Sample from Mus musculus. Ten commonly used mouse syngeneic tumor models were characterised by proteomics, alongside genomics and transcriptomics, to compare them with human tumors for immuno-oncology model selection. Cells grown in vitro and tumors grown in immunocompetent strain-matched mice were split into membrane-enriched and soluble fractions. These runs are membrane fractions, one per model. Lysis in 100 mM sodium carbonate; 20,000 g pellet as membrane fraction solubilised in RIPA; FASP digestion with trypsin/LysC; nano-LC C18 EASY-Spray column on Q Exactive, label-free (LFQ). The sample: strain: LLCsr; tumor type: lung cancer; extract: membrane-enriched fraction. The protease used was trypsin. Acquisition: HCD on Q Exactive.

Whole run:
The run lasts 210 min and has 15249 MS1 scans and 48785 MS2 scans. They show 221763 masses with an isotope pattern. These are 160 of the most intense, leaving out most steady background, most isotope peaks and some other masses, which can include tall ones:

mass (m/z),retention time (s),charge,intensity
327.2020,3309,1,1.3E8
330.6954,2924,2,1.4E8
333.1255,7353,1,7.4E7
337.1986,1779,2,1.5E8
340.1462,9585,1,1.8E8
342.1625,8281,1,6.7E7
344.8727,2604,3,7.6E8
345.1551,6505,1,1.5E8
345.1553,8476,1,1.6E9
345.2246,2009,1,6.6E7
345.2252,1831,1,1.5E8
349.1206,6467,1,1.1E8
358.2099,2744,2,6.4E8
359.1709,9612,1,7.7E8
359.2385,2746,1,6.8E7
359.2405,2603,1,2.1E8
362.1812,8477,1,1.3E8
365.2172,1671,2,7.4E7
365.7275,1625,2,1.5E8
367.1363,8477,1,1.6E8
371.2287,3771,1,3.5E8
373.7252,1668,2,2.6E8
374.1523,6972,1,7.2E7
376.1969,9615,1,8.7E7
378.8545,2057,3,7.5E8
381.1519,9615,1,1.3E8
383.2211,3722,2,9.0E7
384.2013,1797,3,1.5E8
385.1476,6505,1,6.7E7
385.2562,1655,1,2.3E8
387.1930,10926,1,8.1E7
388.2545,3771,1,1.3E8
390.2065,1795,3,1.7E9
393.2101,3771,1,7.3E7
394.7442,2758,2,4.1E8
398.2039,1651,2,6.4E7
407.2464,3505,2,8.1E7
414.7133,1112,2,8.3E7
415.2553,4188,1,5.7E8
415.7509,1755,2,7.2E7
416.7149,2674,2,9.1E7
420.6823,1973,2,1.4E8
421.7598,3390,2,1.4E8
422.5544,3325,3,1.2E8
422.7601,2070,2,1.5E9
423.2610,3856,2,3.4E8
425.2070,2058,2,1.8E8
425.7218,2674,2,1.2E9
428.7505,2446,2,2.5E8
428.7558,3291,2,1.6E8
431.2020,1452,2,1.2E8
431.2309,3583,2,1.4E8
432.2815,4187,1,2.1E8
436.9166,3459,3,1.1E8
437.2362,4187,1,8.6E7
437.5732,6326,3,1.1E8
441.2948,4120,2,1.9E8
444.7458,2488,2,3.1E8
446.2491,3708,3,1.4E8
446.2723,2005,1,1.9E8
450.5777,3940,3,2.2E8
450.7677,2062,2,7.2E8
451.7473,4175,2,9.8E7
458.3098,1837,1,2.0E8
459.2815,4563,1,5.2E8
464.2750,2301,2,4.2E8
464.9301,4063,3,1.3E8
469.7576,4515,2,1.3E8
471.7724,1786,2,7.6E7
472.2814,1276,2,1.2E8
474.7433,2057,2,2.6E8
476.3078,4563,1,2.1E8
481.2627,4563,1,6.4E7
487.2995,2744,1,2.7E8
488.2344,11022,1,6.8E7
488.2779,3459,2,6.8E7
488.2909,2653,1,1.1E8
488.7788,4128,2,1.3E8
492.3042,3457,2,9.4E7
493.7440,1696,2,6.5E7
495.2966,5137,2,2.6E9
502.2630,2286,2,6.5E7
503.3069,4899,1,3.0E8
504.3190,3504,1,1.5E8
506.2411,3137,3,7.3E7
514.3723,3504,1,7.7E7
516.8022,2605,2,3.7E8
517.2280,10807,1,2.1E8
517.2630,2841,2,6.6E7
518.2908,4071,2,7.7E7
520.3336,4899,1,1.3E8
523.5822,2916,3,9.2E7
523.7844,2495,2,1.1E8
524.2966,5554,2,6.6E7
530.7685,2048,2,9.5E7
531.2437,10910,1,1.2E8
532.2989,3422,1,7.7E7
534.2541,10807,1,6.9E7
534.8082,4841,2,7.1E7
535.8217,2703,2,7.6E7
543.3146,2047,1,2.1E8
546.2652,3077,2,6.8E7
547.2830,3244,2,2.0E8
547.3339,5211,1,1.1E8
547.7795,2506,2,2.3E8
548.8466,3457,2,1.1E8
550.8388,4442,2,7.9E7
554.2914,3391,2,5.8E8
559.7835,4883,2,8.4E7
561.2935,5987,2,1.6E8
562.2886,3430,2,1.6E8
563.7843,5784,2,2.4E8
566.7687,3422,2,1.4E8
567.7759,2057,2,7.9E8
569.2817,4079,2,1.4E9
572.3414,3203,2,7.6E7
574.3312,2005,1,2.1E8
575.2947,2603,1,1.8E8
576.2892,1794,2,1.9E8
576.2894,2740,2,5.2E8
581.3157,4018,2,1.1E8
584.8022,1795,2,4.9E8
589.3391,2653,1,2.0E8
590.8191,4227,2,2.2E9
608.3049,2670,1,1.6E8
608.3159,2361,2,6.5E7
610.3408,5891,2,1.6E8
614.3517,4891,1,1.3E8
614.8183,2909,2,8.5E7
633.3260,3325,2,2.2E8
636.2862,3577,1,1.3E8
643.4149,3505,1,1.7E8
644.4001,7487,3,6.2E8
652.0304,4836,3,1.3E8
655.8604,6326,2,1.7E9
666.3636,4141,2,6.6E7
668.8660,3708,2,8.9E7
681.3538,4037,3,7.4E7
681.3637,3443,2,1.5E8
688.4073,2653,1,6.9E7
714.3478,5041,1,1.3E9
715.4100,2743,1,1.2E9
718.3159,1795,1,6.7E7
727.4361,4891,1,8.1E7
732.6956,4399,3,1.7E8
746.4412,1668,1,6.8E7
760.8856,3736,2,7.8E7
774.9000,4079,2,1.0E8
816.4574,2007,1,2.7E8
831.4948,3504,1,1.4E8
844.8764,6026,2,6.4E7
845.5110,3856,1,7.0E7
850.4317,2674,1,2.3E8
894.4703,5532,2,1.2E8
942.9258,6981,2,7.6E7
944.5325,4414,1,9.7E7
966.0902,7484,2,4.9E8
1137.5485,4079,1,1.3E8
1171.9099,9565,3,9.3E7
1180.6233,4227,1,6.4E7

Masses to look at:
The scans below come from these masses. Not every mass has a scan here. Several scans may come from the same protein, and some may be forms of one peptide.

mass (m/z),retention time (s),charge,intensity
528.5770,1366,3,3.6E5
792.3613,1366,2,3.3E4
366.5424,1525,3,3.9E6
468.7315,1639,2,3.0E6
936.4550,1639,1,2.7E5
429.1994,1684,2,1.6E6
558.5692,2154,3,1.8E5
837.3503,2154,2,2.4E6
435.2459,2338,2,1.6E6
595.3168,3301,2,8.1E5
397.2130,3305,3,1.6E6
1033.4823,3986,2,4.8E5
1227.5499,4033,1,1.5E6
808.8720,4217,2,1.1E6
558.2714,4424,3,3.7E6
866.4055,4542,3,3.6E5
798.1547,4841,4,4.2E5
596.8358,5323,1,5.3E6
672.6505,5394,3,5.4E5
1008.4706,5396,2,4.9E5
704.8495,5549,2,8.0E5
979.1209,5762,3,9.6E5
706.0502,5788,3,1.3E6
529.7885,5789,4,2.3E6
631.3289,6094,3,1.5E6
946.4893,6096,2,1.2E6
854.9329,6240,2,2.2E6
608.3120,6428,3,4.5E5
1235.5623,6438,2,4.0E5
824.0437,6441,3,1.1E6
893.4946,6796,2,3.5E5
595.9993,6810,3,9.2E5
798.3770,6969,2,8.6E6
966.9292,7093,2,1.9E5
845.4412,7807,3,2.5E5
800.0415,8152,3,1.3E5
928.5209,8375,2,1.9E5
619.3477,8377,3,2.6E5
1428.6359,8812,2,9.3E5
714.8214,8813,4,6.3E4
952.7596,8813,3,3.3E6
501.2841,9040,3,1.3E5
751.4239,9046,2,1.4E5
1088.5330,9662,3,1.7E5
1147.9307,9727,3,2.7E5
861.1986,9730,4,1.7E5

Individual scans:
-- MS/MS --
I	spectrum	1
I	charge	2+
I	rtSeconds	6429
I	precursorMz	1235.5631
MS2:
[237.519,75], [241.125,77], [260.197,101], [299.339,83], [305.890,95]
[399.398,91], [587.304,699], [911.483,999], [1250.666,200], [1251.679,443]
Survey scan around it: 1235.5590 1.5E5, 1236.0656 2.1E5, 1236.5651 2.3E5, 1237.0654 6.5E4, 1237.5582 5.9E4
Top hit: LDSEEGDGAWC(cam)PEIPVQPDDLK
Probability correct: 60%
Source protein: Discoidin domain-containing receptor 2 (Ddr2, Q62371), if the peptide is right
What each peak is:
  260.20 y(2)
  587.30 y(5)
  911.48 y(8)
  1250.67 y(11)

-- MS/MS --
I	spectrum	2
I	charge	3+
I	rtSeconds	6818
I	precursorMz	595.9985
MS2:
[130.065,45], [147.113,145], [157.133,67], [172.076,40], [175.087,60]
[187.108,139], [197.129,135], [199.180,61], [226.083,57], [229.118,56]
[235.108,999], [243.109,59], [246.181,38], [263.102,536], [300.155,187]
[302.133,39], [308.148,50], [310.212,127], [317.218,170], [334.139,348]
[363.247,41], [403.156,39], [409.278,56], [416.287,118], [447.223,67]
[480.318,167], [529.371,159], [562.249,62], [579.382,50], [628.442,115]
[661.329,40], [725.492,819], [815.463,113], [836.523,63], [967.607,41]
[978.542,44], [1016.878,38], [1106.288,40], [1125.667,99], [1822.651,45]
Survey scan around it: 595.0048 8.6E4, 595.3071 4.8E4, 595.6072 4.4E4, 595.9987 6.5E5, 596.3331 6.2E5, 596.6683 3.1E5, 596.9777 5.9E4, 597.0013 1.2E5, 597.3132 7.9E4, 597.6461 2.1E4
Top hit: DFALDVSANQPVLVAVK
Probability correct: 99%
Source protein: Discoidin domain-containing receptor 2 (Ddr2, Q62371)
What each peak is:
  147.11 y(1)
  187.11 internal VS
  197.13 internal PV
  229.12 internal LD
  235.11 a(2)
  243.11 internal NQ
  246.18 y(2)
  263.10 b(2)
  300.16 internal ALD
  302.13 internal DVS
  310.21 internal PVL
  317.22 y(3)
  334.14 b(3)
  363.25 y(7)^2
  409.28 internal PVLV
  416.29 y(4)
  447.22 b(4)
  480.32 internal PVLVA
  529.37 y(5)
  562.25 b(5)
  579.38 internal PVLVAV
  628.44 y(6)
  725.49 y(7)
  836.52 y(8)-NH3
  1125.67 y(11)

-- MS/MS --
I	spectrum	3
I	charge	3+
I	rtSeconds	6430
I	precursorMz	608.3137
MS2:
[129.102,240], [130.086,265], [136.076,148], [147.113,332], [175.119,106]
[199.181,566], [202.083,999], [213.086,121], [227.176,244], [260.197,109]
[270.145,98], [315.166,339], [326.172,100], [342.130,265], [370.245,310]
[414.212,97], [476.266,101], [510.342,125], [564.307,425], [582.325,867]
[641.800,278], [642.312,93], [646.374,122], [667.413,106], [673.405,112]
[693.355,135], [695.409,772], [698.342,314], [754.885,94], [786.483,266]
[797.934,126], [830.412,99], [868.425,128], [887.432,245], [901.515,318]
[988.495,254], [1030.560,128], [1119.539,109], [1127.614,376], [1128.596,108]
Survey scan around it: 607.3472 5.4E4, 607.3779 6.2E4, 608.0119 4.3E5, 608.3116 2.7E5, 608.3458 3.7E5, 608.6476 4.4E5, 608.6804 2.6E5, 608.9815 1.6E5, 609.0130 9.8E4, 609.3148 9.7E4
Top hit: SNILIYMTGHGGN(deam)GFLK
Probability correct: 90%
Source protein: GPI-anchor transamidase (Pigk, Q9CXY9)
What each peak is:
  129.10 y(1)-H2O
  130.09 y(1)-NH3
  136.08 imm. Y
  147.11 y(1)
  202.08 b(2)
  260.20 y(2)
  315.17 b(3)
  641.80 y(12)^2
  693.36 y(7)
  698.34 y(13)^2
  754.89 y(14)^2
  830.41 y(8)
  887.43 y(9)
  988.50 y(10)
  1119.54 y(11)

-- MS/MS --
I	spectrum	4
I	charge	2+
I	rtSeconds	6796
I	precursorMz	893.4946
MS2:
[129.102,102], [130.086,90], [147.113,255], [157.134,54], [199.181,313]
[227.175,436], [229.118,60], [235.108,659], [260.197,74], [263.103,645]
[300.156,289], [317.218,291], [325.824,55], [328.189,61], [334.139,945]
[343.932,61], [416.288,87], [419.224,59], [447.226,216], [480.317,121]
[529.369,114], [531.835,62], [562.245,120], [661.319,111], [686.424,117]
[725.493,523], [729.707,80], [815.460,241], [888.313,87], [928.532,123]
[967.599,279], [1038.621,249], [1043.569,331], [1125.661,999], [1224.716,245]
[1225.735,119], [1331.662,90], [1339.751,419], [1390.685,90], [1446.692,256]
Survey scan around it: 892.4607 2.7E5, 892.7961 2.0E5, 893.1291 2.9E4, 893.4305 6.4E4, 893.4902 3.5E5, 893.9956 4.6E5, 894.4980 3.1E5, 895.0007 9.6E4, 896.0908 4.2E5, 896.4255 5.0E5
The same neutral mass as scan 2, in a different charge state and at about the same time. The peaks in common include scan 2's b(4), b(5), y(1), y(3), y(4), y(5), y(7) and y(11).
Top hit: DFALDVSANQPVLVAVK
Probability correct: 99%
Source protein: Discoidin domain-containing receptor 2 (Ddr2, Q62371)
What each peak is:
  129.10 y(1)-H2O
  130.09 y(1)-NH3
  147.11 y(1)
  229.12 internal LD
  235.11 a(2)
  263.10 b(2)
  300.16 internal ALD
  317.22 y(3)
  328.19 internal LDV
  334.14 b(3)
  416.29 y(4)
  447.23 b(4)
  480.32 internal PVLVA
  529.37 y(5)
  562.25 b(5)
  661.32 b(6)
  725.49 y(7)
  967.60 y(9)
  1038.62 y(10)
  1125.66 y(11)
  1224.72 y(12)
  1339.75 y(13)

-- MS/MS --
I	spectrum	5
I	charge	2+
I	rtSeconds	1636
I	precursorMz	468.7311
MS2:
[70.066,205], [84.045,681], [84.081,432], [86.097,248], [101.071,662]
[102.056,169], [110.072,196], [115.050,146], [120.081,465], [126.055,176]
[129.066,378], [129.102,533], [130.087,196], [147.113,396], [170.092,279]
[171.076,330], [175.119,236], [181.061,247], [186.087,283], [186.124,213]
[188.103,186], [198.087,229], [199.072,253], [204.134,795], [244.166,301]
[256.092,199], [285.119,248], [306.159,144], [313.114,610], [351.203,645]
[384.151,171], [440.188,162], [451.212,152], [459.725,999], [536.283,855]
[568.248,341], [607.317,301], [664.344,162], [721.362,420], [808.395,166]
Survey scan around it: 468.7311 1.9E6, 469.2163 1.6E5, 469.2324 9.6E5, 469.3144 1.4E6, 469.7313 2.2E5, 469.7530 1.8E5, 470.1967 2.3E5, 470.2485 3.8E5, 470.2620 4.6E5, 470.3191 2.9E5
Top hit: QSGGAGQFGK
Probability correct: 99%
Source protein: Elongation factor G, mitochondrial (Gfm1, Q8K0D5)
What each peak is:
  84.05 imm. Q-NH3
  84.08 imm. K-NH3
  101.07 a(1)
  115.05 internal GG
  120.08 imm. F
  129.07 internal GA
  129.10 y(1)-H2O
  130.09 y(1)-NH3
  147.11 y(1)
  186.09 internal GQ
  186.12 y(2)-H2O
  188.10 a(2)
  198.09 b(2)-H2O
  199.07 b(2)-NH3
  204.13 y(2)
  256.09 b(3)-NH3
  313.11 b(4)-NH3
  351.20 y(3)
  384.15 b(5)-NH3
  440.19 b(6)-H2O
  459.73 parent-H2O^2
  536.28 y(5)
  568.25 b(7)-H2O
  607.32 y(6)
  664.34 y(7)
  721.36 y(8)
  808.40 y(9)

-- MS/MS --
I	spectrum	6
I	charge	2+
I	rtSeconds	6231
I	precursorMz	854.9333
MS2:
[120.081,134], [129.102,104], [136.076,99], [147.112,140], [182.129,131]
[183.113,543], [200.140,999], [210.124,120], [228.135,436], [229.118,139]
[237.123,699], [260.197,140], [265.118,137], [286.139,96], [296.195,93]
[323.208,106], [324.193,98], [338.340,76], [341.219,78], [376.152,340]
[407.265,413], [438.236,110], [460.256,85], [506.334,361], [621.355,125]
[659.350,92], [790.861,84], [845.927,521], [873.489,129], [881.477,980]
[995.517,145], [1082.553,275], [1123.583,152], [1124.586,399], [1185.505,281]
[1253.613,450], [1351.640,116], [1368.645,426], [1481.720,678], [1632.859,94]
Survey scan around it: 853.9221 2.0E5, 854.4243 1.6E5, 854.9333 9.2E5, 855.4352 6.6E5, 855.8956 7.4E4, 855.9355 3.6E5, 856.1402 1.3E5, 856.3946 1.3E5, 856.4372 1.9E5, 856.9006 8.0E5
Top hit: QVLDGNSNPYDVFLK
Probability correct: 99%
Source protein: Discoidin domain-containing receptor 2 (Ddr2, Q62371)
What each peak is:
  120.08 imm. F
  129.10 y(1)-H2O
  136.08 imm. Y
  147.11 y(1)
  200.14 a(2)
  210.12 b(2)-H2O
  228.14 b(2)
  229.12 internal LD
  260.20 y(2)
  286.14 internal LDG
  323.21 b(3)-H2O
  324.19 b(3)-NH3
  341.22 b(3)
  376.15 internal PYD
  407.27 y(3)
  438.24 b(4)-H2O
  506.33 y(4)
  621.36 y(5)
  845.93 parent-H2O^2
  881.48 y(7)
  995.52 y(8)
  1082.55 y(9)
  1185.51 b(11)-H2O
  1253.61 y(11)
  1368.65 y(12)
  1481.72 y(13)

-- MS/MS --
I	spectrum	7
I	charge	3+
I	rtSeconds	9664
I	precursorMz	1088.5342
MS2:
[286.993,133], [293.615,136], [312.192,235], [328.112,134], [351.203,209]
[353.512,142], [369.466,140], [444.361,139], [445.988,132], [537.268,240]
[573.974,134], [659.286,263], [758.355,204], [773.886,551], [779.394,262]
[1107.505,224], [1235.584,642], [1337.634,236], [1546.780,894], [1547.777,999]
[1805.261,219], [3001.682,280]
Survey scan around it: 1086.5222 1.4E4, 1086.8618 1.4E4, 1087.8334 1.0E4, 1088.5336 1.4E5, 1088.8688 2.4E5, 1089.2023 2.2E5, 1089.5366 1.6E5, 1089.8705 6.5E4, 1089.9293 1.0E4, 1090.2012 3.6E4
Top hit: EESLAEVVC(cam)LEMVDLPLTGAQAELEGEFGK
Probability correct: 60%
Source protein: ER membrane protein complex subunit 1 (Emc1, Q8C7X2), if the peptide is right
What each peak is:
  312.19 internal PLT
  328.11 b(3)-H2O
  351.20 y(3)
  537.27 y(5)
  659.29 b(6)
  758.36 b(7)
  773.89 y(15)^2
  779.39 y(7)
  1235.58 y(12)
  1546.78 y(15)
  1547.78 y(15)+i

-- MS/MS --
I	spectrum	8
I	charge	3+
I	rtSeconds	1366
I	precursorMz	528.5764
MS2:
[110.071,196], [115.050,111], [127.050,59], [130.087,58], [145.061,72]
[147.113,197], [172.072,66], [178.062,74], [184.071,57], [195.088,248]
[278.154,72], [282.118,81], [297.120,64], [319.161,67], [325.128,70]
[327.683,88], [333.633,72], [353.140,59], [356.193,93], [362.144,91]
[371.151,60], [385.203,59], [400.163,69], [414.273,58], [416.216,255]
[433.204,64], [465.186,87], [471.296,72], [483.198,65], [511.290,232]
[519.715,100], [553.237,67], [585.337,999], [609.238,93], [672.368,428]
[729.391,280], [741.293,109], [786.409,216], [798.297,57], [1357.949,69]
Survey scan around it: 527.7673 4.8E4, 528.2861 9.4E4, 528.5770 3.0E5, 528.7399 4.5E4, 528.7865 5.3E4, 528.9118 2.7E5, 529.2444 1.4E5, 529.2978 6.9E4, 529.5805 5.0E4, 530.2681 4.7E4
Top hit: GHSGGSSGGGGGGSGGGPGIK
Probability correct: 99%
Source protein: Fibronectin type III domain-containing protein 3B (Fndc3b, Q6NWW9)
What each peak is:
  110.07 imm. H
  115.05 internal GG
  127.05 internal SG-H2O
  130.09 y(1)-NH3
  145.06 internal SG
  147.11 y(1)
  172.07 internal GGG
  195.09 b(2)
  282.12 b(3)
  327.68 y(8)-H2O^2
  333.63 b(9)-H2O^2
  356.19 y(9)-H2O^2
  362.14 b(10)-H2O^2
  371.15 b(10)^2
  385.20 y(10)-NH3^2
  414.27 y(4)
  465.19 b(6)-H2O
  471.30 y(5)
  483.20 b(6)
  511.29 y(6)-NH3
  585.34 y(7)
  609.24 b(8)-H2O
  672.37 y(8)
  729.39 y(9)
  741.29 b(10)
  786.41 y(10)

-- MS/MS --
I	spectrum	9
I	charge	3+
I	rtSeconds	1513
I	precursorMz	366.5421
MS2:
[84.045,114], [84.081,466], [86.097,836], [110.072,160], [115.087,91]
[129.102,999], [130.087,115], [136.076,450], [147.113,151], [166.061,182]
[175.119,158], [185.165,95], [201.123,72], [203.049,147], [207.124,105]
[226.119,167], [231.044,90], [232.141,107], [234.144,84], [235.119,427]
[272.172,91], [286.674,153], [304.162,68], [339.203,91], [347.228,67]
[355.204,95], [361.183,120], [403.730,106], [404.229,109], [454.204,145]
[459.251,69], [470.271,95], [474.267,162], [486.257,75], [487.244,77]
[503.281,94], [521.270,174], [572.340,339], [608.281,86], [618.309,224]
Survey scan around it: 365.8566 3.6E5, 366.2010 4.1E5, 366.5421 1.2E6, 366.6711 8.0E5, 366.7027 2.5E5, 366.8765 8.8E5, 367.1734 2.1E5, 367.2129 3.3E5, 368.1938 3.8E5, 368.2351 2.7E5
Top hit: YKPHPQISK
Probability correct: 99%
Source protein: Phosphatidylinositol-3-phosphatase SAC1 (Sacm1l, Q9EP69)
What each peak is:
  84.05 imm. Q-NH3
  84.08 imm. K-NH3
  86.10 imm. L/I
  110.07 imm. H
  129.10 y(1)-H2O
  130.09 y(1)-NH3
  136.08 imm. Y
  147.11 y(1)
  234.14 y(2)
  286.67 y(5)^2
  339.20 internal PQI
  347.23 y(3)
  355.20 y(6)^2
  403.73 y(7)^2
  404.23 y(7)^2+i
  572.34 y(5)

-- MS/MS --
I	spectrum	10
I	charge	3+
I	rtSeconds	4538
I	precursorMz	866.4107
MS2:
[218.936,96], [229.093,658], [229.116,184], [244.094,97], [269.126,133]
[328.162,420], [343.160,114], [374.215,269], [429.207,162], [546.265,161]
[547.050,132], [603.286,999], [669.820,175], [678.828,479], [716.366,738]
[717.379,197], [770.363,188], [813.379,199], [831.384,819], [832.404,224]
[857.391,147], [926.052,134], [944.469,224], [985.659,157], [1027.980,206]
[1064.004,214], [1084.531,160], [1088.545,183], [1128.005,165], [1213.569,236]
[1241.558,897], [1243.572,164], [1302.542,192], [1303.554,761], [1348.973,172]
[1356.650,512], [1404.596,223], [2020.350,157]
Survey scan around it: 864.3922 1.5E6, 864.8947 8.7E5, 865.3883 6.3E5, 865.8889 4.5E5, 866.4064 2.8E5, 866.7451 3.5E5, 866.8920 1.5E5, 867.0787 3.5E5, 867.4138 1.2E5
Top hit: LDNEAGGRPAMEPGNGSLDLGGDAAGR
Probability correct: 99%
Source protein: Heterogeneous nuclear ribonucleoprotein U (Hnrnpu, Q8VEK3)
What each peak is:
  229.09 internal GNG
  229.12 b(2)
  244.09 internal NE
  269.13 internal PGN
  343.16 b(3)
  374.22 y(4)
  546.27 y(6)
  603.29 y(7)
  669.82 b(13)^2
  678.83 y(15)^2
  716.37 y(8)
  813.38 b(8)
  831.38 y(9)
  944.47 y(10)
  1027.98 y(22)^2
  1088.55 y(12)
  1128.01 y(24)^2
  1213.57 a(12)
  1241.56 b(12)
  1356.65 y(15)

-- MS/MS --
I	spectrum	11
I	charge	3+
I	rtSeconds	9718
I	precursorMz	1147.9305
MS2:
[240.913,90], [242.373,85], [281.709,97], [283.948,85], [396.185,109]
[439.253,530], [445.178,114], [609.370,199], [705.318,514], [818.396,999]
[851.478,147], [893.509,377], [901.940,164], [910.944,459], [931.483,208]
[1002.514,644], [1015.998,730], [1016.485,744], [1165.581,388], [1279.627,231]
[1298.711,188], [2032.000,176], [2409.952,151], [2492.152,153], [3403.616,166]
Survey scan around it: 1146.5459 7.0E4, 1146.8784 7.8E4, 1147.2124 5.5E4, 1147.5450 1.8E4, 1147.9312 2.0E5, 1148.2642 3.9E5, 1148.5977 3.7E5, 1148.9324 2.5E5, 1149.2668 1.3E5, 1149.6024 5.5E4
Top hit: GVQPLLDAVLEYLPNPSEVQNYAILNQNDSK
Probability correct: 90%
Source protein: Elongation factor G, mitochondrial (Gfm1, Q8K0D5)
What each peak is:
  396.19 internal PNPS
  439.25 internal PLLD
  705.32 y(6)
  818.40 y(7)
  893.51 b(9)
  901.94 y(16)-NH3^2
  931.48 y(8)
  1002.51 y(9)
  1016.00 y(18)^2
  1165.58 y(10)
  1279.63 y(11)
  1298.71 b(12)

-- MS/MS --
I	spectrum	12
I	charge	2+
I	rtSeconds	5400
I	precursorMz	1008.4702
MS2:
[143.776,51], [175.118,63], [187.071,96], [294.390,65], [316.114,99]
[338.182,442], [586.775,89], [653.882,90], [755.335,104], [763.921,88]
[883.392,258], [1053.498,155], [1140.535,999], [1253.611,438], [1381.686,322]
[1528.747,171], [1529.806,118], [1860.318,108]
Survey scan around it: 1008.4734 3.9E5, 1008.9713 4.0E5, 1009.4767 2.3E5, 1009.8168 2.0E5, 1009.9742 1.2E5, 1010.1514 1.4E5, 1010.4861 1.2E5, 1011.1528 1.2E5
Top hit: GEEATFQISGLQSNTDYR
Probability correct: 99%
Source protein: Fibronectin type III domain-containing protein 3B (Fndc3b, Q6NWW9)
What each peak is:
  175.12 y(1)
  187.07 b(2)
  316.11 b(3)
  338.18 y(2)
  755.34 y(6)
  883.39 y(7)
  1053.50 y(9)
  1140.54 y(10)
  1253.61 y(11)
  1381.69 y(12)
  1528.75 y(13)

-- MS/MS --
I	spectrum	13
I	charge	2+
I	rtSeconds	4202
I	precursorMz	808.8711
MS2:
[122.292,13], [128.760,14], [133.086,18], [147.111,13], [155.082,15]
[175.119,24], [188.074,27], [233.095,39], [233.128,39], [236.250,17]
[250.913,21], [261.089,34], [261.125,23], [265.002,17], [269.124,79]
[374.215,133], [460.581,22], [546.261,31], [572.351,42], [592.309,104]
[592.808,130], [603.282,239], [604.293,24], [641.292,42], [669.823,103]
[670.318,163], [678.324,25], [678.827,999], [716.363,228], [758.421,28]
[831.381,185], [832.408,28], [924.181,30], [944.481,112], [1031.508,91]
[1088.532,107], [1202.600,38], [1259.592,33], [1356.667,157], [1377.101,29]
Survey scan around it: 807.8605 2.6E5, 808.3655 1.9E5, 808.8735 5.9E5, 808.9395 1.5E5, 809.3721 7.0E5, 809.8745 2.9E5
Relative to scan 10, this peptide measures about 980.48 Da lighter. The peaks in common include that scan's y(4), y(6), y(7), y(8), y(9), y(10), y(12) and y(15)^2.
Top hit: MEPGNGSLDLGGDAAGR
Probability correct: 99%
Source protein: Heterogeneous nuclear ribonucleoprotein U (Hnrnpu, Q8VEK3)
What each peak is:
  155.08 internal PG
  175.12 y(1)
  233.10 a(2)
  261.09 b(2)
  269.12 internal PGN
  374.22 y(4)
  546.26 y(6)
  603.28 y(7)
  669.82 y(15)-H2O^2
  670.32 y(15)-NH3^2
  678.83 y(15)^2
  716.36 y(8)
  831.38 y(9)
  944.48 y(10)
  1031.51 y(11)
  1088.53 y(12)
  1259.59 y(14)

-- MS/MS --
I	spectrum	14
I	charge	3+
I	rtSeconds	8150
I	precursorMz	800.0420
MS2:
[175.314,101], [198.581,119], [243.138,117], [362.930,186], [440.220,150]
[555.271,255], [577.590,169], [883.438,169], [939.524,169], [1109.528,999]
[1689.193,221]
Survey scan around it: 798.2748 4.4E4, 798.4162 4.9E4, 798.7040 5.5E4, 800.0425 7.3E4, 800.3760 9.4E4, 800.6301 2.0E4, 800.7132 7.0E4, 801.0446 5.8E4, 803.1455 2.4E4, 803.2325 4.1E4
Top hit: NTPIEALC(cam)ENFPEEMATYLR
Probability correct: 60%
Source protein: Casein kinase I isoform gamma-1 (Csnk1g1, Q8BTH8), if the peptide is right
What each peak is:
  555.27 b(5)
  883.44 y(7)
  1109.53 y(9)

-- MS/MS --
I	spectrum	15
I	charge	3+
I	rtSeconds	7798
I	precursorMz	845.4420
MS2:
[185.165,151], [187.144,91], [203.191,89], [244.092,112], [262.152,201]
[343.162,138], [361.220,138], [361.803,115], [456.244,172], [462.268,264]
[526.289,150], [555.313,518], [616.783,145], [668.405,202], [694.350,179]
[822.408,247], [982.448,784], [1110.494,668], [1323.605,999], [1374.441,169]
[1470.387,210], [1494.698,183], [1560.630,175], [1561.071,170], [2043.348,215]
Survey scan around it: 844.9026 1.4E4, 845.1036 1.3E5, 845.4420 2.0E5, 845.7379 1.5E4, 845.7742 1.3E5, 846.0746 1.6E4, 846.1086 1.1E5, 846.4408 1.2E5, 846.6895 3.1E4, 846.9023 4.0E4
Top hit: VLDGAVLVLC(cam)AVGGVQC(cam)QTMTVSR isolated at M+1
Probability correct: 90%
Source protein: Elongation factor G, mitochondrial (Gfm1, Q8K0D5)
What each peak is:
  185.17 a(2)
  244.09 internal DGA
  262.15 y(2)
  343.16 internal DGAV
  361.22 y(3)
  456.24 b(5)
  462.27 y(4)
  555.31 b(6)
  668.41 b(7)
  694.35 y(6)
  822.41 y(7)
  982.45 y(8)
  1110.49 y(9)
  1323.61 y(12)

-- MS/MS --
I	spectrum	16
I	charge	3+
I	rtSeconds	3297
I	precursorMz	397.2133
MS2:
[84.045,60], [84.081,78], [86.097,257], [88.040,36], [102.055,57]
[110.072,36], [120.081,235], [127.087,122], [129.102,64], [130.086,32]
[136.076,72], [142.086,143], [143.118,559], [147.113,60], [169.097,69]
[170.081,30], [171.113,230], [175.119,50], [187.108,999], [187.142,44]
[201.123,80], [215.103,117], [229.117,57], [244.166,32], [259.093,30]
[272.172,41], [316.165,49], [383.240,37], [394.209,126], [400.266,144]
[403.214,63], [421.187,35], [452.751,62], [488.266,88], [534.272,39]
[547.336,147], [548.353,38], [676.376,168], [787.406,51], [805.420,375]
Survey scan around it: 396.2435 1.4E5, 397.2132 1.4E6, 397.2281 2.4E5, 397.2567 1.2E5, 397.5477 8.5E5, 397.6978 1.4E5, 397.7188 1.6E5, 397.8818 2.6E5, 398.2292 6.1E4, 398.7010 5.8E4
Top hit: DVAVEEFPRK
Probability correct: 99%
Source protein: Discoidin domain-containing receptor 2 (Ddr2, Q62371)
What each peak is:
  84.05 imm. E-H2O
  84.08 imm. K-NH3
  88.04 a(1)
  102.06 imm. E
  120.08 imm. F
  129.10 y(1)-H2O
  130.09 y(1)-NH3
  143.12 internal VA-CO
  147.11 y(1)
  171.11 internal VA
  187.11 a(2)
  201.12 internal VE-CO
  215.10 b(2)
  229.12 internal VE
  259.09 internal EE
  383.24 y(3)-NH3
  394.21 y(6)-H2O^2
  400.27 y(3)
  403.21 y(6)^2
  452.75 y(7)^2
  488.27 y(8)^2
  547.34 y(4)
  676.38 y(5)
  787.41 y(6)-H2O
  805.42 y(6)

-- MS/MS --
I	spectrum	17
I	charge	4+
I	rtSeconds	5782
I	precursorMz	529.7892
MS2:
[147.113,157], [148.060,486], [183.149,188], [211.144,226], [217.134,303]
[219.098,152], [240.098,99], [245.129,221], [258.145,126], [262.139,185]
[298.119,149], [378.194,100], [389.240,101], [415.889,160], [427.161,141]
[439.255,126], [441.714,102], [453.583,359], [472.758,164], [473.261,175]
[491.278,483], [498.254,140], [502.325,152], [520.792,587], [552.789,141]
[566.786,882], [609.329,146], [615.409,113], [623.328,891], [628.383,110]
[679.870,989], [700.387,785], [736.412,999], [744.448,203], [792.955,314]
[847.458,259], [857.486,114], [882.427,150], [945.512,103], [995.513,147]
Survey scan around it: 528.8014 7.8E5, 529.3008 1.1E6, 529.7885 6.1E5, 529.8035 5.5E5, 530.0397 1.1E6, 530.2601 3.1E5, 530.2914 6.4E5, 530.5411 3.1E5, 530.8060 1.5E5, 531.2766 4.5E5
Top hit: HRPSFQEIHLLLLQQGAE
Probability correct: 99%
Source protein: Discoidin domain-containing receptor 2 (Ddr2, Q62371)
What each peak is:
  148.06 y(1)
  219.10 y(2)
  378.19 b(9)^3
  415.89 b(10)^3
  441.71 b(7)^2
  453.58 b(11)^3
  491.28 b(12)^3
  498.25 b(8)^2
  566.79 b(9)^2
  623.33 b(10)^2
  679.87 b(11)^2
  736.41 b(12)^2
  792.96 b(13)^2
  882.43 b(7)
  995.51 b(8)

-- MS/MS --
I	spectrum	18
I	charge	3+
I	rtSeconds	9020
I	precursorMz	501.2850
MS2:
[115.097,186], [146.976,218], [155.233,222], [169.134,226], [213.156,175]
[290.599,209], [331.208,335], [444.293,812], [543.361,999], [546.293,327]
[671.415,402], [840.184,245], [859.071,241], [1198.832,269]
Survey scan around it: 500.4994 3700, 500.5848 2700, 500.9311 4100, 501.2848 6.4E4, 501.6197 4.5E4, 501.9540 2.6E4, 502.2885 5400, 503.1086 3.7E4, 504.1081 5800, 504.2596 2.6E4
Top hit: GDPVSYVLQVLVGR
Probability correct: 90%
Source protein: Fibronectin type III domain-containing protein 3B (Fndc3b, Q6NWW9)
What each peak is:
  331.21 y(3)
  444.29 y(4)
  543.36 y(5)
  546.29 internal PVSYV
  671.42 y(6)

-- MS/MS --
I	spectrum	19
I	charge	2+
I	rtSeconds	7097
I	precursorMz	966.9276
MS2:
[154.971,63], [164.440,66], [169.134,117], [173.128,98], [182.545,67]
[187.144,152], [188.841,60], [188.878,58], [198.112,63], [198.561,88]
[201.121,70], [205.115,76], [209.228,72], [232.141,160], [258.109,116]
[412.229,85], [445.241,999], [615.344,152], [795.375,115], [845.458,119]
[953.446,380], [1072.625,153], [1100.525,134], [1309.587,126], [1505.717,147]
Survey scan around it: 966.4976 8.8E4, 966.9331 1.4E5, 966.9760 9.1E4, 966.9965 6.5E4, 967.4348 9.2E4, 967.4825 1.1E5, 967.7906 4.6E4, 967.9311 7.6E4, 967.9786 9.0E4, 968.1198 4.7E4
Top hit: SLMGEEDAFSAWYVDGR
Probability correct: 90%
Source protein: Sodium-coupled neutral amino acid symporter 1 (Slc38a1, Q8K2P7)
What each peak is:
  173.13 a(2)
  201.12 b(2)
  232.14 y(2)
  795.38 y(6)
  953.45 y(8)
  1100.53 y(9)

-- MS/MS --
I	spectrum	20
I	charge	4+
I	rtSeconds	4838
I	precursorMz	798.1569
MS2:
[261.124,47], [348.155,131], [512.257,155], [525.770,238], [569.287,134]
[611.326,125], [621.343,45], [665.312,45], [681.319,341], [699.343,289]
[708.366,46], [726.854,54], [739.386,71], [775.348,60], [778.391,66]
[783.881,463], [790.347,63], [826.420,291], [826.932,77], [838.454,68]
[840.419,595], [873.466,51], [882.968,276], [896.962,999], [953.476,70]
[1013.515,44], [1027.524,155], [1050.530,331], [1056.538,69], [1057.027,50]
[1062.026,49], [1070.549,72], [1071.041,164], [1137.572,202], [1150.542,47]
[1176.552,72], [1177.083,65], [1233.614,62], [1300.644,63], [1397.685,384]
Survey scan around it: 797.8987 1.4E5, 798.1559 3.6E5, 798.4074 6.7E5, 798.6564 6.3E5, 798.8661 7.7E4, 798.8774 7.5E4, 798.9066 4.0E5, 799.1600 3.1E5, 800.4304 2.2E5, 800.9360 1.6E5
Top hit: RPEIPTEQSREENLIPYSPDVQVHAER
Probability correct: 90%
Source protein: ER membrane protein complex subunit 1 (Emc1, Q8C7X2)
What each peak is:
  261.12 internal PY
  348.16 internal PYS
  512.26 y(4)
  525.77 y(9)^2
  569.29 y(10)^2
  611.33 y(5)
  699.34 y(12)^2
  726.85 b(12)^2
  739.39 y(6)
  783.88 b(13)^2
  838.45 y(7)
  840.42 b(14)^2
  896.96 b(15)^2
  953.48 y(8)
  1050.53 y(9)
  1062.03 b(18)-NH3^2
  1070.55 b(18)^2
  1137.57 y(10)
  1300.64 y(11)
  1397.69 y(12)

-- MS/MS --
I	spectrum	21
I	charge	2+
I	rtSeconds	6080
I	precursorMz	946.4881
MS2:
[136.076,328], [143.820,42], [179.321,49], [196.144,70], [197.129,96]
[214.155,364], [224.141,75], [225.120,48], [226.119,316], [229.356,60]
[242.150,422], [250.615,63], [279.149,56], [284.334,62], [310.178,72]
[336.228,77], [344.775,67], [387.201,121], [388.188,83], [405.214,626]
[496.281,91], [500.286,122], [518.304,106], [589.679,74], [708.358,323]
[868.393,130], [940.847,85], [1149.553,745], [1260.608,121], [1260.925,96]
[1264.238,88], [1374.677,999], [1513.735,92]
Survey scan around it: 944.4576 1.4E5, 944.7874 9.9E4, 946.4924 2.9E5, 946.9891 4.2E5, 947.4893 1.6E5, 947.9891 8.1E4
Top hit: QIYLPQPALC(cam)PDSVYK
Probability correct: 99%
Source protein: Discoidin domain-containing receptor 2 (Ddr2, Q62371)
What each peak is:
  136.08 imm. Y
  214.16 a(2)
  224.14 b(2)-H2O
  225.12 b(2)-NH3
  226.12 internal PQ
  242.15 b(2)
  310.18 y(2)
  387.20 b(3)-H2O
  388.19 b(3)-NH3
  405.21 b(3)
  496.28 y(4)
  500.29 b(4)-H2O
  518.30 b(4)
  708.36 y(6)
  868.39 y(7)
  1149.55 y(10)
  1260.61 y(11)-NH3
  1374.68 y(12)

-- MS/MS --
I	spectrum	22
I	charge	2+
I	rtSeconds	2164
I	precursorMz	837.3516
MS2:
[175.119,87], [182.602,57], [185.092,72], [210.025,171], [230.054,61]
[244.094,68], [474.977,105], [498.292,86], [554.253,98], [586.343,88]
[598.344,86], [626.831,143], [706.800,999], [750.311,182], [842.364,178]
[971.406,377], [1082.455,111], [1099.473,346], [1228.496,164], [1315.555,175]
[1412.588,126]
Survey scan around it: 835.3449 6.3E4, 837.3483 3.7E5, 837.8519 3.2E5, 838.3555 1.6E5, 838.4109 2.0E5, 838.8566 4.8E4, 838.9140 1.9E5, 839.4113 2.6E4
Top hit: SSSPSEQESNSTYDR
Probability correct: 99%
Source protein: Discoidin domain-containing receptor 2 (Ddr2, Q62371)
What each peak is:
  175.12 y(1)
  185.09 internal SP
  244.09 b(3)-H2O
  554.25 y(4)
  706.80 y(12)^2
  750.31 y(13)^2
  842.36 y(7)
  971.41 y(8)
  1082.46 y(9)-NH3
  1099.47 y(9)
  1228.50 y(10)
  1315.56 y(11)
  1412.59 y(12)

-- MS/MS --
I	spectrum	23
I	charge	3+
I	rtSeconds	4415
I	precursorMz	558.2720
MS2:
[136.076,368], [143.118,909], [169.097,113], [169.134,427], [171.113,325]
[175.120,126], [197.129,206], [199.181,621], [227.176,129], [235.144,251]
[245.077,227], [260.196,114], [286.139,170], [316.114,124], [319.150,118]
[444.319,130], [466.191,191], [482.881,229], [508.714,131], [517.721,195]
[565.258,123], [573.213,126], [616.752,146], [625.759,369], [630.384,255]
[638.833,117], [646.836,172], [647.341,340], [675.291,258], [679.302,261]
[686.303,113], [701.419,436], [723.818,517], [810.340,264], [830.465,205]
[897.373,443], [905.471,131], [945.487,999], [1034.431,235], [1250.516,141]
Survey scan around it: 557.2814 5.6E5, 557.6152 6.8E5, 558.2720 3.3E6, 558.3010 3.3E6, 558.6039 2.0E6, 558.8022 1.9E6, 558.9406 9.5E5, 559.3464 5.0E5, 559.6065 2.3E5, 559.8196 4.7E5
Top hit: LIPVTDHSMNVC(cam)MR
Probability correct: 99%
Source protein: Discoidin domain-containing receptor 2 (Ddr2, Q62371)
What each peak is:
  175.12 y(1)
  199.18 a(2)
  227.18 b(2)
  466.19 y(3)
  482.88 y(12)^3
  508.71 y(8)-H2O^2
  517.72 y(8)^2
  565.26 y(4)
  616.75 y(10)-H2O^2
  625.76 y(10)^2
  675.29 y(11)^2
  679.30 y(5)
  723.82 y(12)^2
  810.34 y(6)
  897.37 y(7)
  1034.43 y(8)
  1250.52 y(10)
Probably mixed in: AVDEAADALLK (2+), giving b(2) 171.11, y(2) 260.20, b(3) 286.14, y(4) 444.32, y(6) 630.38, y(7) 701.42, y(8) 830.47, y(9) 945.49

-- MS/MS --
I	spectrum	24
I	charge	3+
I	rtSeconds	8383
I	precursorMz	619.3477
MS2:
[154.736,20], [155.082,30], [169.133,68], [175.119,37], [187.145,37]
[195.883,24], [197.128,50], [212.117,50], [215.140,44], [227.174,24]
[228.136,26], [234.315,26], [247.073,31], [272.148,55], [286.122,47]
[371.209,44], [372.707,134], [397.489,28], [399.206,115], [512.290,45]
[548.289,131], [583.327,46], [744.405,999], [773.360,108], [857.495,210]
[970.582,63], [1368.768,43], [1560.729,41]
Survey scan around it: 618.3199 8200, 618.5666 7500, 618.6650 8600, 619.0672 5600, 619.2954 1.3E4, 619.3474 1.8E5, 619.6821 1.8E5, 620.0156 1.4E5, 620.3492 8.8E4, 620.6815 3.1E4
Top hit: ITMAAPGMILLPVIMER
Probability correct: 99%
Source protein: Sideroflexin-2 (Sfxn2, Q925N2)
What each peak is:
  155.08 internal PG
  175.12 y(1)
  187.15 a(2)
  197.13 b(2)-H2O
  215.14 b(2)
  227.17 internal IL
  286.12 internal PGM
  372.71 y(6)^2
  399.21 b(4)-H2O
  512.29 internal PGMIL
  548.29 y(4)
  744.41 y(6)
  773.36 b(8)
  857.50 y(7)
  970.58 y(8)
  1368.77 y(12)

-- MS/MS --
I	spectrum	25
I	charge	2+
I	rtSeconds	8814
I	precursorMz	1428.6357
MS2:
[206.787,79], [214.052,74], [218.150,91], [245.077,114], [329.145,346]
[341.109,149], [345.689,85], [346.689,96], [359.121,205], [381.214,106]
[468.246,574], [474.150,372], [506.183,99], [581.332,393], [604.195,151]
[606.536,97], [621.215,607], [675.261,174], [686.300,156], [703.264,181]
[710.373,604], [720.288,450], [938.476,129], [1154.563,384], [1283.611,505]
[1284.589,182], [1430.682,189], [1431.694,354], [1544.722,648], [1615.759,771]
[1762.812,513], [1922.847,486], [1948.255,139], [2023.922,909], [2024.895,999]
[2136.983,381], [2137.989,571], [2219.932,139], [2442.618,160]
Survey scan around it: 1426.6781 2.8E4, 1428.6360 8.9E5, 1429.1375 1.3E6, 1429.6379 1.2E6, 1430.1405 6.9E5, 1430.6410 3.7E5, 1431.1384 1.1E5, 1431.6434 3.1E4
Top hit: FDENDVITC(cam)FANFETDEVELSYAK
Probability correct: 99%
Source protein: Heterogeneous nuclear ribonucleoprotein U (Hnrnpu, Q8VEK3)
What each peak is:
  218.15 y(2)
  245.08 internal DE
  329.15 internal NDV
  341.11 internal DEN-H2O
  359.12 internal DEN
  381.21 y(3)
  468.25 y(4)
  474.15 internal DEND
  506.18 b(4)
  581.33 y(5)
  604.20 b(5)-NH3
  621.22 b(5)
  703.26 b(6)-NH3
  710.37 y(6)
  720.29 b(6)
  938.48 y(8)
  1154.56 y(10)
  1283.61 y(11)
  1430.68 y(12)
  1544.72 y(13)
  1615.76 y(14)
  1762.81 y(15)
  1922.85 y(16)
  2023.92 y(17)
  2136.98 y(18)
  2137.99 y(18)+i

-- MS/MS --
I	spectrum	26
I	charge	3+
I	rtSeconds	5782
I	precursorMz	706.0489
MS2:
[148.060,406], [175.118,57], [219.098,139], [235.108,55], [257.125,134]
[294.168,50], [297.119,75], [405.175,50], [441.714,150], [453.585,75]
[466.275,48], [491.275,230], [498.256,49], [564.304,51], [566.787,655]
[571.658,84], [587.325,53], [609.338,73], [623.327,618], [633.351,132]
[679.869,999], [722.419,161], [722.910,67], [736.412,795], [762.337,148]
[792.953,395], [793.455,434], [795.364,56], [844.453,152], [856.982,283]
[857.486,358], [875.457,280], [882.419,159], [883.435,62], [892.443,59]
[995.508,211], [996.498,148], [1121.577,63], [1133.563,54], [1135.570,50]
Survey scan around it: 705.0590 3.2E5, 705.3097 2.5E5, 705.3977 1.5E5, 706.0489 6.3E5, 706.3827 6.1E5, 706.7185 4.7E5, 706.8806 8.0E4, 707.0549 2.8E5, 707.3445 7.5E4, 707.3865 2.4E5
Same neutral mass as scan 17, at another charge and at about the same time. The peaks in common include that scan's b(8)^2, b(9)^2, b(10)^2, b(11)^2, b(12)^2, b(13)^2, y(1) and y(2).
Top hit: HRPSFQEIHLLLLQQGAE
Probability correct: 99%
Source protein: Discoidin domain-containing receptor 2 (Ddr2, Q62371)
What each peak is:
  148.06 y(1)
  219.10 y(2)
  235.11 internal SF
  257.13 internal QQ
  294.17 b(2)
  405.18 internal FQE
  441.71 b(7)^2
  498.26 b(8)^2
  566.79 b(9)^2
  623.33 b(10)^2
  679.87 b(11)^2
  736.41 b(12)^2
  792.95 b(13)^2
  793.46 b(13)^2+i
  856.98 b(14)^2
  857.49 b(14)^2+i
  882.42 b(7)
  995.51 b(8)

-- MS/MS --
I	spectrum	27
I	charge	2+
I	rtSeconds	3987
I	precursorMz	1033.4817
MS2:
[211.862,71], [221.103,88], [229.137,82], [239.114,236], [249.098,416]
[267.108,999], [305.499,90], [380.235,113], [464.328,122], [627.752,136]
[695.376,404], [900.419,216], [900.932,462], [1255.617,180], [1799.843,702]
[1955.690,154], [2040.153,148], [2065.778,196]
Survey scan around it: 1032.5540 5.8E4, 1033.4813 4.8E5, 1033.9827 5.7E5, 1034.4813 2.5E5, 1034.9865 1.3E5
Top hit: HEPLSSC(cam)SSDATVSYANLK
Probability correct: 60%
Source protein: Discoidin domain-containing receptor 2 (Ddr2, Q62371), if the peptide is right
What each peak is:
  239.11 a(2)
  249.10 b(2)-H2O
  267.11 b(2)
  627.75 b(12)-H2O^2
  695.38 y(6)
  900.42 y(17)^2
  1255.62 y(12)
  1799.84 y(17)

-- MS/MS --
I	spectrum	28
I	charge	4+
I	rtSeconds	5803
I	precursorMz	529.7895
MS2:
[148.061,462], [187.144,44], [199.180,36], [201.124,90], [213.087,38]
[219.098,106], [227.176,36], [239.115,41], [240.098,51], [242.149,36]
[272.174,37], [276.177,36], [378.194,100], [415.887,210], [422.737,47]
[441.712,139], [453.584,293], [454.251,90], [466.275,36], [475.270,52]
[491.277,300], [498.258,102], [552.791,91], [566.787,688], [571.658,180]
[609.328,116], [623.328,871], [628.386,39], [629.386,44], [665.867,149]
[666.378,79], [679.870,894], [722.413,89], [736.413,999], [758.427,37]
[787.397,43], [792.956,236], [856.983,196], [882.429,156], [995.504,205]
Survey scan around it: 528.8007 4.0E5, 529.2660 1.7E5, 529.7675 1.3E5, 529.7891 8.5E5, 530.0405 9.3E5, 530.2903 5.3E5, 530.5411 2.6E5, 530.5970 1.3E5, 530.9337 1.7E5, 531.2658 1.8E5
Same precursor as scan 17 and at about the same time. The peaks in common include scan 17's b(10)^3, b(11)^2, b(11)^3, b(12)^2, b(12)^3, b(13)^2, y(1) and y(2).
Top hit: HRPSFQEIHLLLLQQGAE
Probability correct: 99%
Source protein: Discoidin domain-containing receptor 2 (Ddr2, Q62371)
What each peak is:
  148.06 y(1)
  199.18 internal LL-CO
  219.10 y(2)
  227.18 internal LL
  242.15 internal LQ
  378.19 b(9)^3
  415.89 b(10)^3
  441.71 b(7)^2
  453.58 b(11)^3
  491.28 b(12)^3
  498.26 b(8)^2
  566.79 b(9)^2
  571.66 b(14)^3
  623.33 b(10)^2
  679.87 b(11)^2
  736.41 b(12)^2
  792.96 b(13)^2
  856.98 b(14)^2
  882.43 b(7)
  995.50 b(8)

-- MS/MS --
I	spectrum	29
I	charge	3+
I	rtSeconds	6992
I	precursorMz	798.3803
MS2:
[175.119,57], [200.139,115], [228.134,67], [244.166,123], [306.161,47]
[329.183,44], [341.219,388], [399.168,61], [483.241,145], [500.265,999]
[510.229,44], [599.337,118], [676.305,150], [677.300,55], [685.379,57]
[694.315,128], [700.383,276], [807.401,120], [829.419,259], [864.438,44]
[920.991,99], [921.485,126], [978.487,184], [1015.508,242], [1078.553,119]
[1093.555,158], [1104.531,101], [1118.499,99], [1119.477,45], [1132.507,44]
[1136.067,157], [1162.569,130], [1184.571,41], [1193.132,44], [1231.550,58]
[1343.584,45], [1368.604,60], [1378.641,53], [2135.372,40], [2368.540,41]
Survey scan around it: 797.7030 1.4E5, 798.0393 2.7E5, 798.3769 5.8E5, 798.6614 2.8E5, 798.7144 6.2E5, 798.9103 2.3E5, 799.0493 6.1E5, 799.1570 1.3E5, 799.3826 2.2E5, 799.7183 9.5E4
Top hit: VTQLEGNSC(cam)EIFWETVPPMR
Probability correct: 99%
Source protein: Fibronectin type III domain-containing protein 3B (Fndc3b, Q6NWW9)
What each peak is:
  175.12 y(1)
  306.16 y(2)
  329.18 b(3)
  483.24 y(4)-NH3
  500.27 y(4)
  599.34 y(5)
  700.38 y(6)
  829.42 b(8)
  1015.51 y(8)
  1118.50 b(10)
  1162.57 y(9)
  1231.55 b(11)
  1378.64 b(12)

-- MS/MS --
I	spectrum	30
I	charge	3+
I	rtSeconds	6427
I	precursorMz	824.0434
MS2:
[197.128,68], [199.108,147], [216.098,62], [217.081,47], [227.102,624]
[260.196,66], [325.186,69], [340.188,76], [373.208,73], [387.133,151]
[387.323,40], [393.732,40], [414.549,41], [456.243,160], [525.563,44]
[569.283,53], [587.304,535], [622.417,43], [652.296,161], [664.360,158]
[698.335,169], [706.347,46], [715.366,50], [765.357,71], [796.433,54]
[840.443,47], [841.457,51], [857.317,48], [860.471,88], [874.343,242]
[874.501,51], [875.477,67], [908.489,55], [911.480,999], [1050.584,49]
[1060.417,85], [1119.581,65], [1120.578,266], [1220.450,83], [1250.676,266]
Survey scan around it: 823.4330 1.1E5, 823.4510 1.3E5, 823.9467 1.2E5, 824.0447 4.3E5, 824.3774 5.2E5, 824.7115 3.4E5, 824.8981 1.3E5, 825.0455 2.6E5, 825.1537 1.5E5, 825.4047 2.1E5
Top hit: LDSEEGDGAWC(cam)PEIPVQPDDLK
Probability correct: 90%
Source protein: Discoidin domain-containing receptor 2 (Ddr2, Q62371)
What each peak is:
  197.13 internal PV
  199.11 internal PE-CO
  217.08 internal SE
  227.10 internal PE
  260.20 y(2)
  325.19 internal PVQ
  340.19 internal PEI
  387.13 internal C(cam)PE
  456.24 y(8)^2
  569.28 y(5)-H2O
  587.30 y(5)
  652.30 internal PVQPDD
  664.36 internal PEIPVQ
  698.34 y(6)-NH3
  715.37 y(6)
  874.34 b(9)
  911.48 y(8)
  1060.42 b(10)
  1220.45 b(11)
  1250.68 y(11)

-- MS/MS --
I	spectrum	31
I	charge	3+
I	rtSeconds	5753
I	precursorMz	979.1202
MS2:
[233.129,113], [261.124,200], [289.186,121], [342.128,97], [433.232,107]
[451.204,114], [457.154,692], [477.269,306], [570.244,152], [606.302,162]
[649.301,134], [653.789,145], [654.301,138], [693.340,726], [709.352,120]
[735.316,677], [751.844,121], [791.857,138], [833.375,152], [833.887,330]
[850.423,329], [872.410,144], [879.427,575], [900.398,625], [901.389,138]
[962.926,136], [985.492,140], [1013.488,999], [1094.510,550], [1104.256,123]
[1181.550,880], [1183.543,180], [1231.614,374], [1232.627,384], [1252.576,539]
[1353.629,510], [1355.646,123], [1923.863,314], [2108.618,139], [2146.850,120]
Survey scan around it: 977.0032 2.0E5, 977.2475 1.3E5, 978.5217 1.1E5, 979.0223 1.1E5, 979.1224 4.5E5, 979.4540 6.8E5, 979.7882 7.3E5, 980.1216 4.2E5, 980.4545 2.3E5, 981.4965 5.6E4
Top hit: YPLGMSGGHIPDEDITASSQWSESTAAK
Probability correct: 99%
Source protein: Discoidin domain-containing receptor 2 (Ddr2, Q62371)
What each peak is:
  233.13 a(2)
  261.12 b(2)
  289.19 y(3)
  342.13 internal PDE
  457.15 internal PDED
  477.27 y(5)
  570.24 internal PDEDI
  606.30 y(6)
  649.30 b(6)
  693.34 y(7)
  735.32 b(14)^2
  791.86 b(15)^2
  833.38 b(16)-H2O^2
  872.41 a(9)
  879.43 y(8)
  900.40 b(9)
  985.49 a(10)
  1013.49 b(10)
  1094.51 y(10)
  1181.55 y(11)
  1252.58 y(12)
  1353.63 y(13)

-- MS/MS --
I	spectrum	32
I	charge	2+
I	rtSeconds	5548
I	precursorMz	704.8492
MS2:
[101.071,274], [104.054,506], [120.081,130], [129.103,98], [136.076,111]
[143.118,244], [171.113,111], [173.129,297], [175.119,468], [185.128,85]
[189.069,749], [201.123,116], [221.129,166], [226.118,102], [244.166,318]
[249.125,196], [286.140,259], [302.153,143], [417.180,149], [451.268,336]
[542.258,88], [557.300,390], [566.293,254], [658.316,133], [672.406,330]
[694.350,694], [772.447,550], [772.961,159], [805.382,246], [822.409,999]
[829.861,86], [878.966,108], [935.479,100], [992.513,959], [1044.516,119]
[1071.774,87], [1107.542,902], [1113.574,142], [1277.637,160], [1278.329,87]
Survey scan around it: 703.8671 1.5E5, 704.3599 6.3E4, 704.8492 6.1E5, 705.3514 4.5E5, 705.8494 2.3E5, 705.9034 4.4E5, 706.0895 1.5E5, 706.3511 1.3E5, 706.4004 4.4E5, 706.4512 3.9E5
Top hit: MGLDGLQQDYIR
Probability correct: 99%
Source protein: Calcium-transporting ATPase type 2C member 1 (Atp2c1, Q80XR2)
What each peak is:
  101.07 imm. Q
  104.05 imm. M
  136.08 imm. Y
  143.12 internal GL-CO
  171.11 internal GL
  175.12 y(1)
  189.07 b(2)
  286.14 internal GLD
  302.15 b(3)
  417.18 b(4)
  451.27 y(3)
  566.29 y(4)
  694.35 y(5)
  805.38 y(6)-NH3
  822.41 y(6)
  992.51 y(8)
  1107.54 y(9)
  1277.64 y(11)

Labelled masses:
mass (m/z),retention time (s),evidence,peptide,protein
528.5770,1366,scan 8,GHSGGSSGGGGGGSGGGPGIK,Fndc3b
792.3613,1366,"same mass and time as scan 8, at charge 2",GHSGGSSGGGGGGSGGGPGIK,Fndc3b
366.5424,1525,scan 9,YKPHPQISK,Sacm1l
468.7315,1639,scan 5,QSGGAGQFGK,Gfm1
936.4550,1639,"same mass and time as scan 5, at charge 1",QSGGAGQFGK,Gfm1
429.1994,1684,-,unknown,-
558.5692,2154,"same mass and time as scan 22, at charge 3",SSSPSEQESNSTYDR,Ddr2
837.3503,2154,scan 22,SSSPSEQESNSTYDR,Ddr2
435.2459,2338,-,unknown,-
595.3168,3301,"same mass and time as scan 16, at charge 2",DVAVEEFPRK,Ddr2
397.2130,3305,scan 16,DVAVEEFPRK,Ddr2
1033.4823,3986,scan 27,HEPLSSC(cam)SSDATVSYANLK (uncertain),"Ddr2, if the peptide is right"
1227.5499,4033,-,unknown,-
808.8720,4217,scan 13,MEPGNGSLDLGGDAAGR,Hnrnpu
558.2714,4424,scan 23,LIPVTDHSMNVC(cam)MR,Ddr2
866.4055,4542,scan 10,LDNEAGGRPAMEPGNGSLDLGGDAAGR,Hnrnpu
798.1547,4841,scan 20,RPEIPTEQSREENLIPYSPDVQVHAER,Emc1
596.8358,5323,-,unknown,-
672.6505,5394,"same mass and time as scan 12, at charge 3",GEEATFQISGLQSNTDYR,Fndc3b
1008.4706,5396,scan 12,GEEATFQISGLQSNTDYR,Fndc3b
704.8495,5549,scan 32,MGLDGLQQDYIR,Atp2c1
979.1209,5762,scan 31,YPLGMSGGHIPDEDITASSQWSESTAAK,Ddr2
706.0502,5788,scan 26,HRPSFQEIHLLLLQQGAE,Ddr2
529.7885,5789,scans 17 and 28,HRPSFQEIHLLLLQQGAE,Ddr2
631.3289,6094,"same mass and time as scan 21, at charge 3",QIYLPQPALC(cam)PDSVYK,Ddr2
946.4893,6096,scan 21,QIYLPQPALC(cam)PDSVYK,Ddr2
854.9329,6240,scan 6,QVLDGNSNPYDVFLK,Ddr2
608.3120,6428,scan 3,SNILIYMTGHGGN(deam)GFLK,Pigk
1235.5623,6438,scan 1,LDSEEGDGAWC(cam)PEIPVQPDDLK (uncertain),"Ddr2, if the peptide is right"
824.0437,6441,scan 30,LDSEEGDGAWC(cam)PEIPVQPDDLK,Ddr2
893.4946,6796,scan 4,DFALDVSANQPVLVAVK,Ddr2
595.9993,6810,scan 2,DFALDVSANQPVLVAVK,Ddr2
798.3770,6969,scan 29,VTQLEGNSC(cam)EIFWETVPPMR,Fndc3b
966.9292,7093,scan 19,SLMGEEDAFSAWYVDGR,Slc38a1
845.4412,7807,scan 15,VLDGAVLVLC(cam)AVGGVQC(cam)QTMTVSR isolated at M+1,Gfm1
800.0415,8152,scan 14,NTPIEALC(cam)ENFPEEMATYLR (uncertain),"Csnk1g1, if the peptide is right"
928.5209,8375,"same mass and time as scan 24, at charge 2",ITMAAPGMILLPVIMER,Sfxn2
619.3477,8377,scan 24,ITMAAPGMILLPVIMER,Sfxn2
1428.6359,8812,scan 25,FDENDVITC(cam)FANFETDEVELSYAK,Hnrnpu
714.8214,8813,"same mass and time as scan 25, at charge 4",FDENDVITC(cam)FANFETDEVELSYAK,Hnrnpu
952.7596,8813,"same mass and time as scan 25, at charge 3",FDENDVITC(cam)FANFETDEVELSYAK,Hnrnpu
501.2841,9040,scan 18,GDPVSYVLQVLVGR,Fndc3b
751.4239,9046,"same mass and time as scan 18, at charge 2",GDPVSYVLQVLVGR,Fndc3b
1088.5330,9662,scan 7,EESLAEVVC(cam)LEMVDLPLTGAQAELEGEFGK (uncertain),"Emc1, if the peptide is right"
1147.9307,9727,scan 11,GVQPLLDAVLEYLPNPSEVQNYAILNQNDSK,Gfm1
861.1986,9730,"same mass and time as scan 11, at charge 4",GVQPLLDAVLEYLPNPSEVQNYAILNQNDSK,Gfm1

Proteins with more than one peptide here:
- Scans 2, 4, 6, 16, 17, 21, 22, 23, 26, 28, 30 and 31: 9 peptides of Discoidin domain-containing receptor 2 (Ddr2, Q62371). These scans cover residues 32-59, 63-84, 139-153, 166-179, 459-473, 552-561, 592-608, 810-825 and 837-854 of its 854 residues. Scans 1 and 27 may belong here too.
- Scans 5, 11 and 15: 3 peptides of Elongation factor G, mitochondrial (Gfm1, Q8K0D5). These scans cover residues 138-161, 306-336 and 542-551 of its 751 residues.
- Scans 8, 12, 18 and 29: 4 peptides of Fibronectin type III domain-containing protein 3B (Fndc3b, Q6NWW9). These scans cover residues 228-248, 1065-1098 and 1108-1125 of its 1207 residues.
- Scans 10, 13 and 25: 3 peptides of Heterogeneous nuclear ribonucleoprotein U (Hnrnpu, Q8VEK3). These scans cover residues 42-68 and 376-399 of its 800 residues.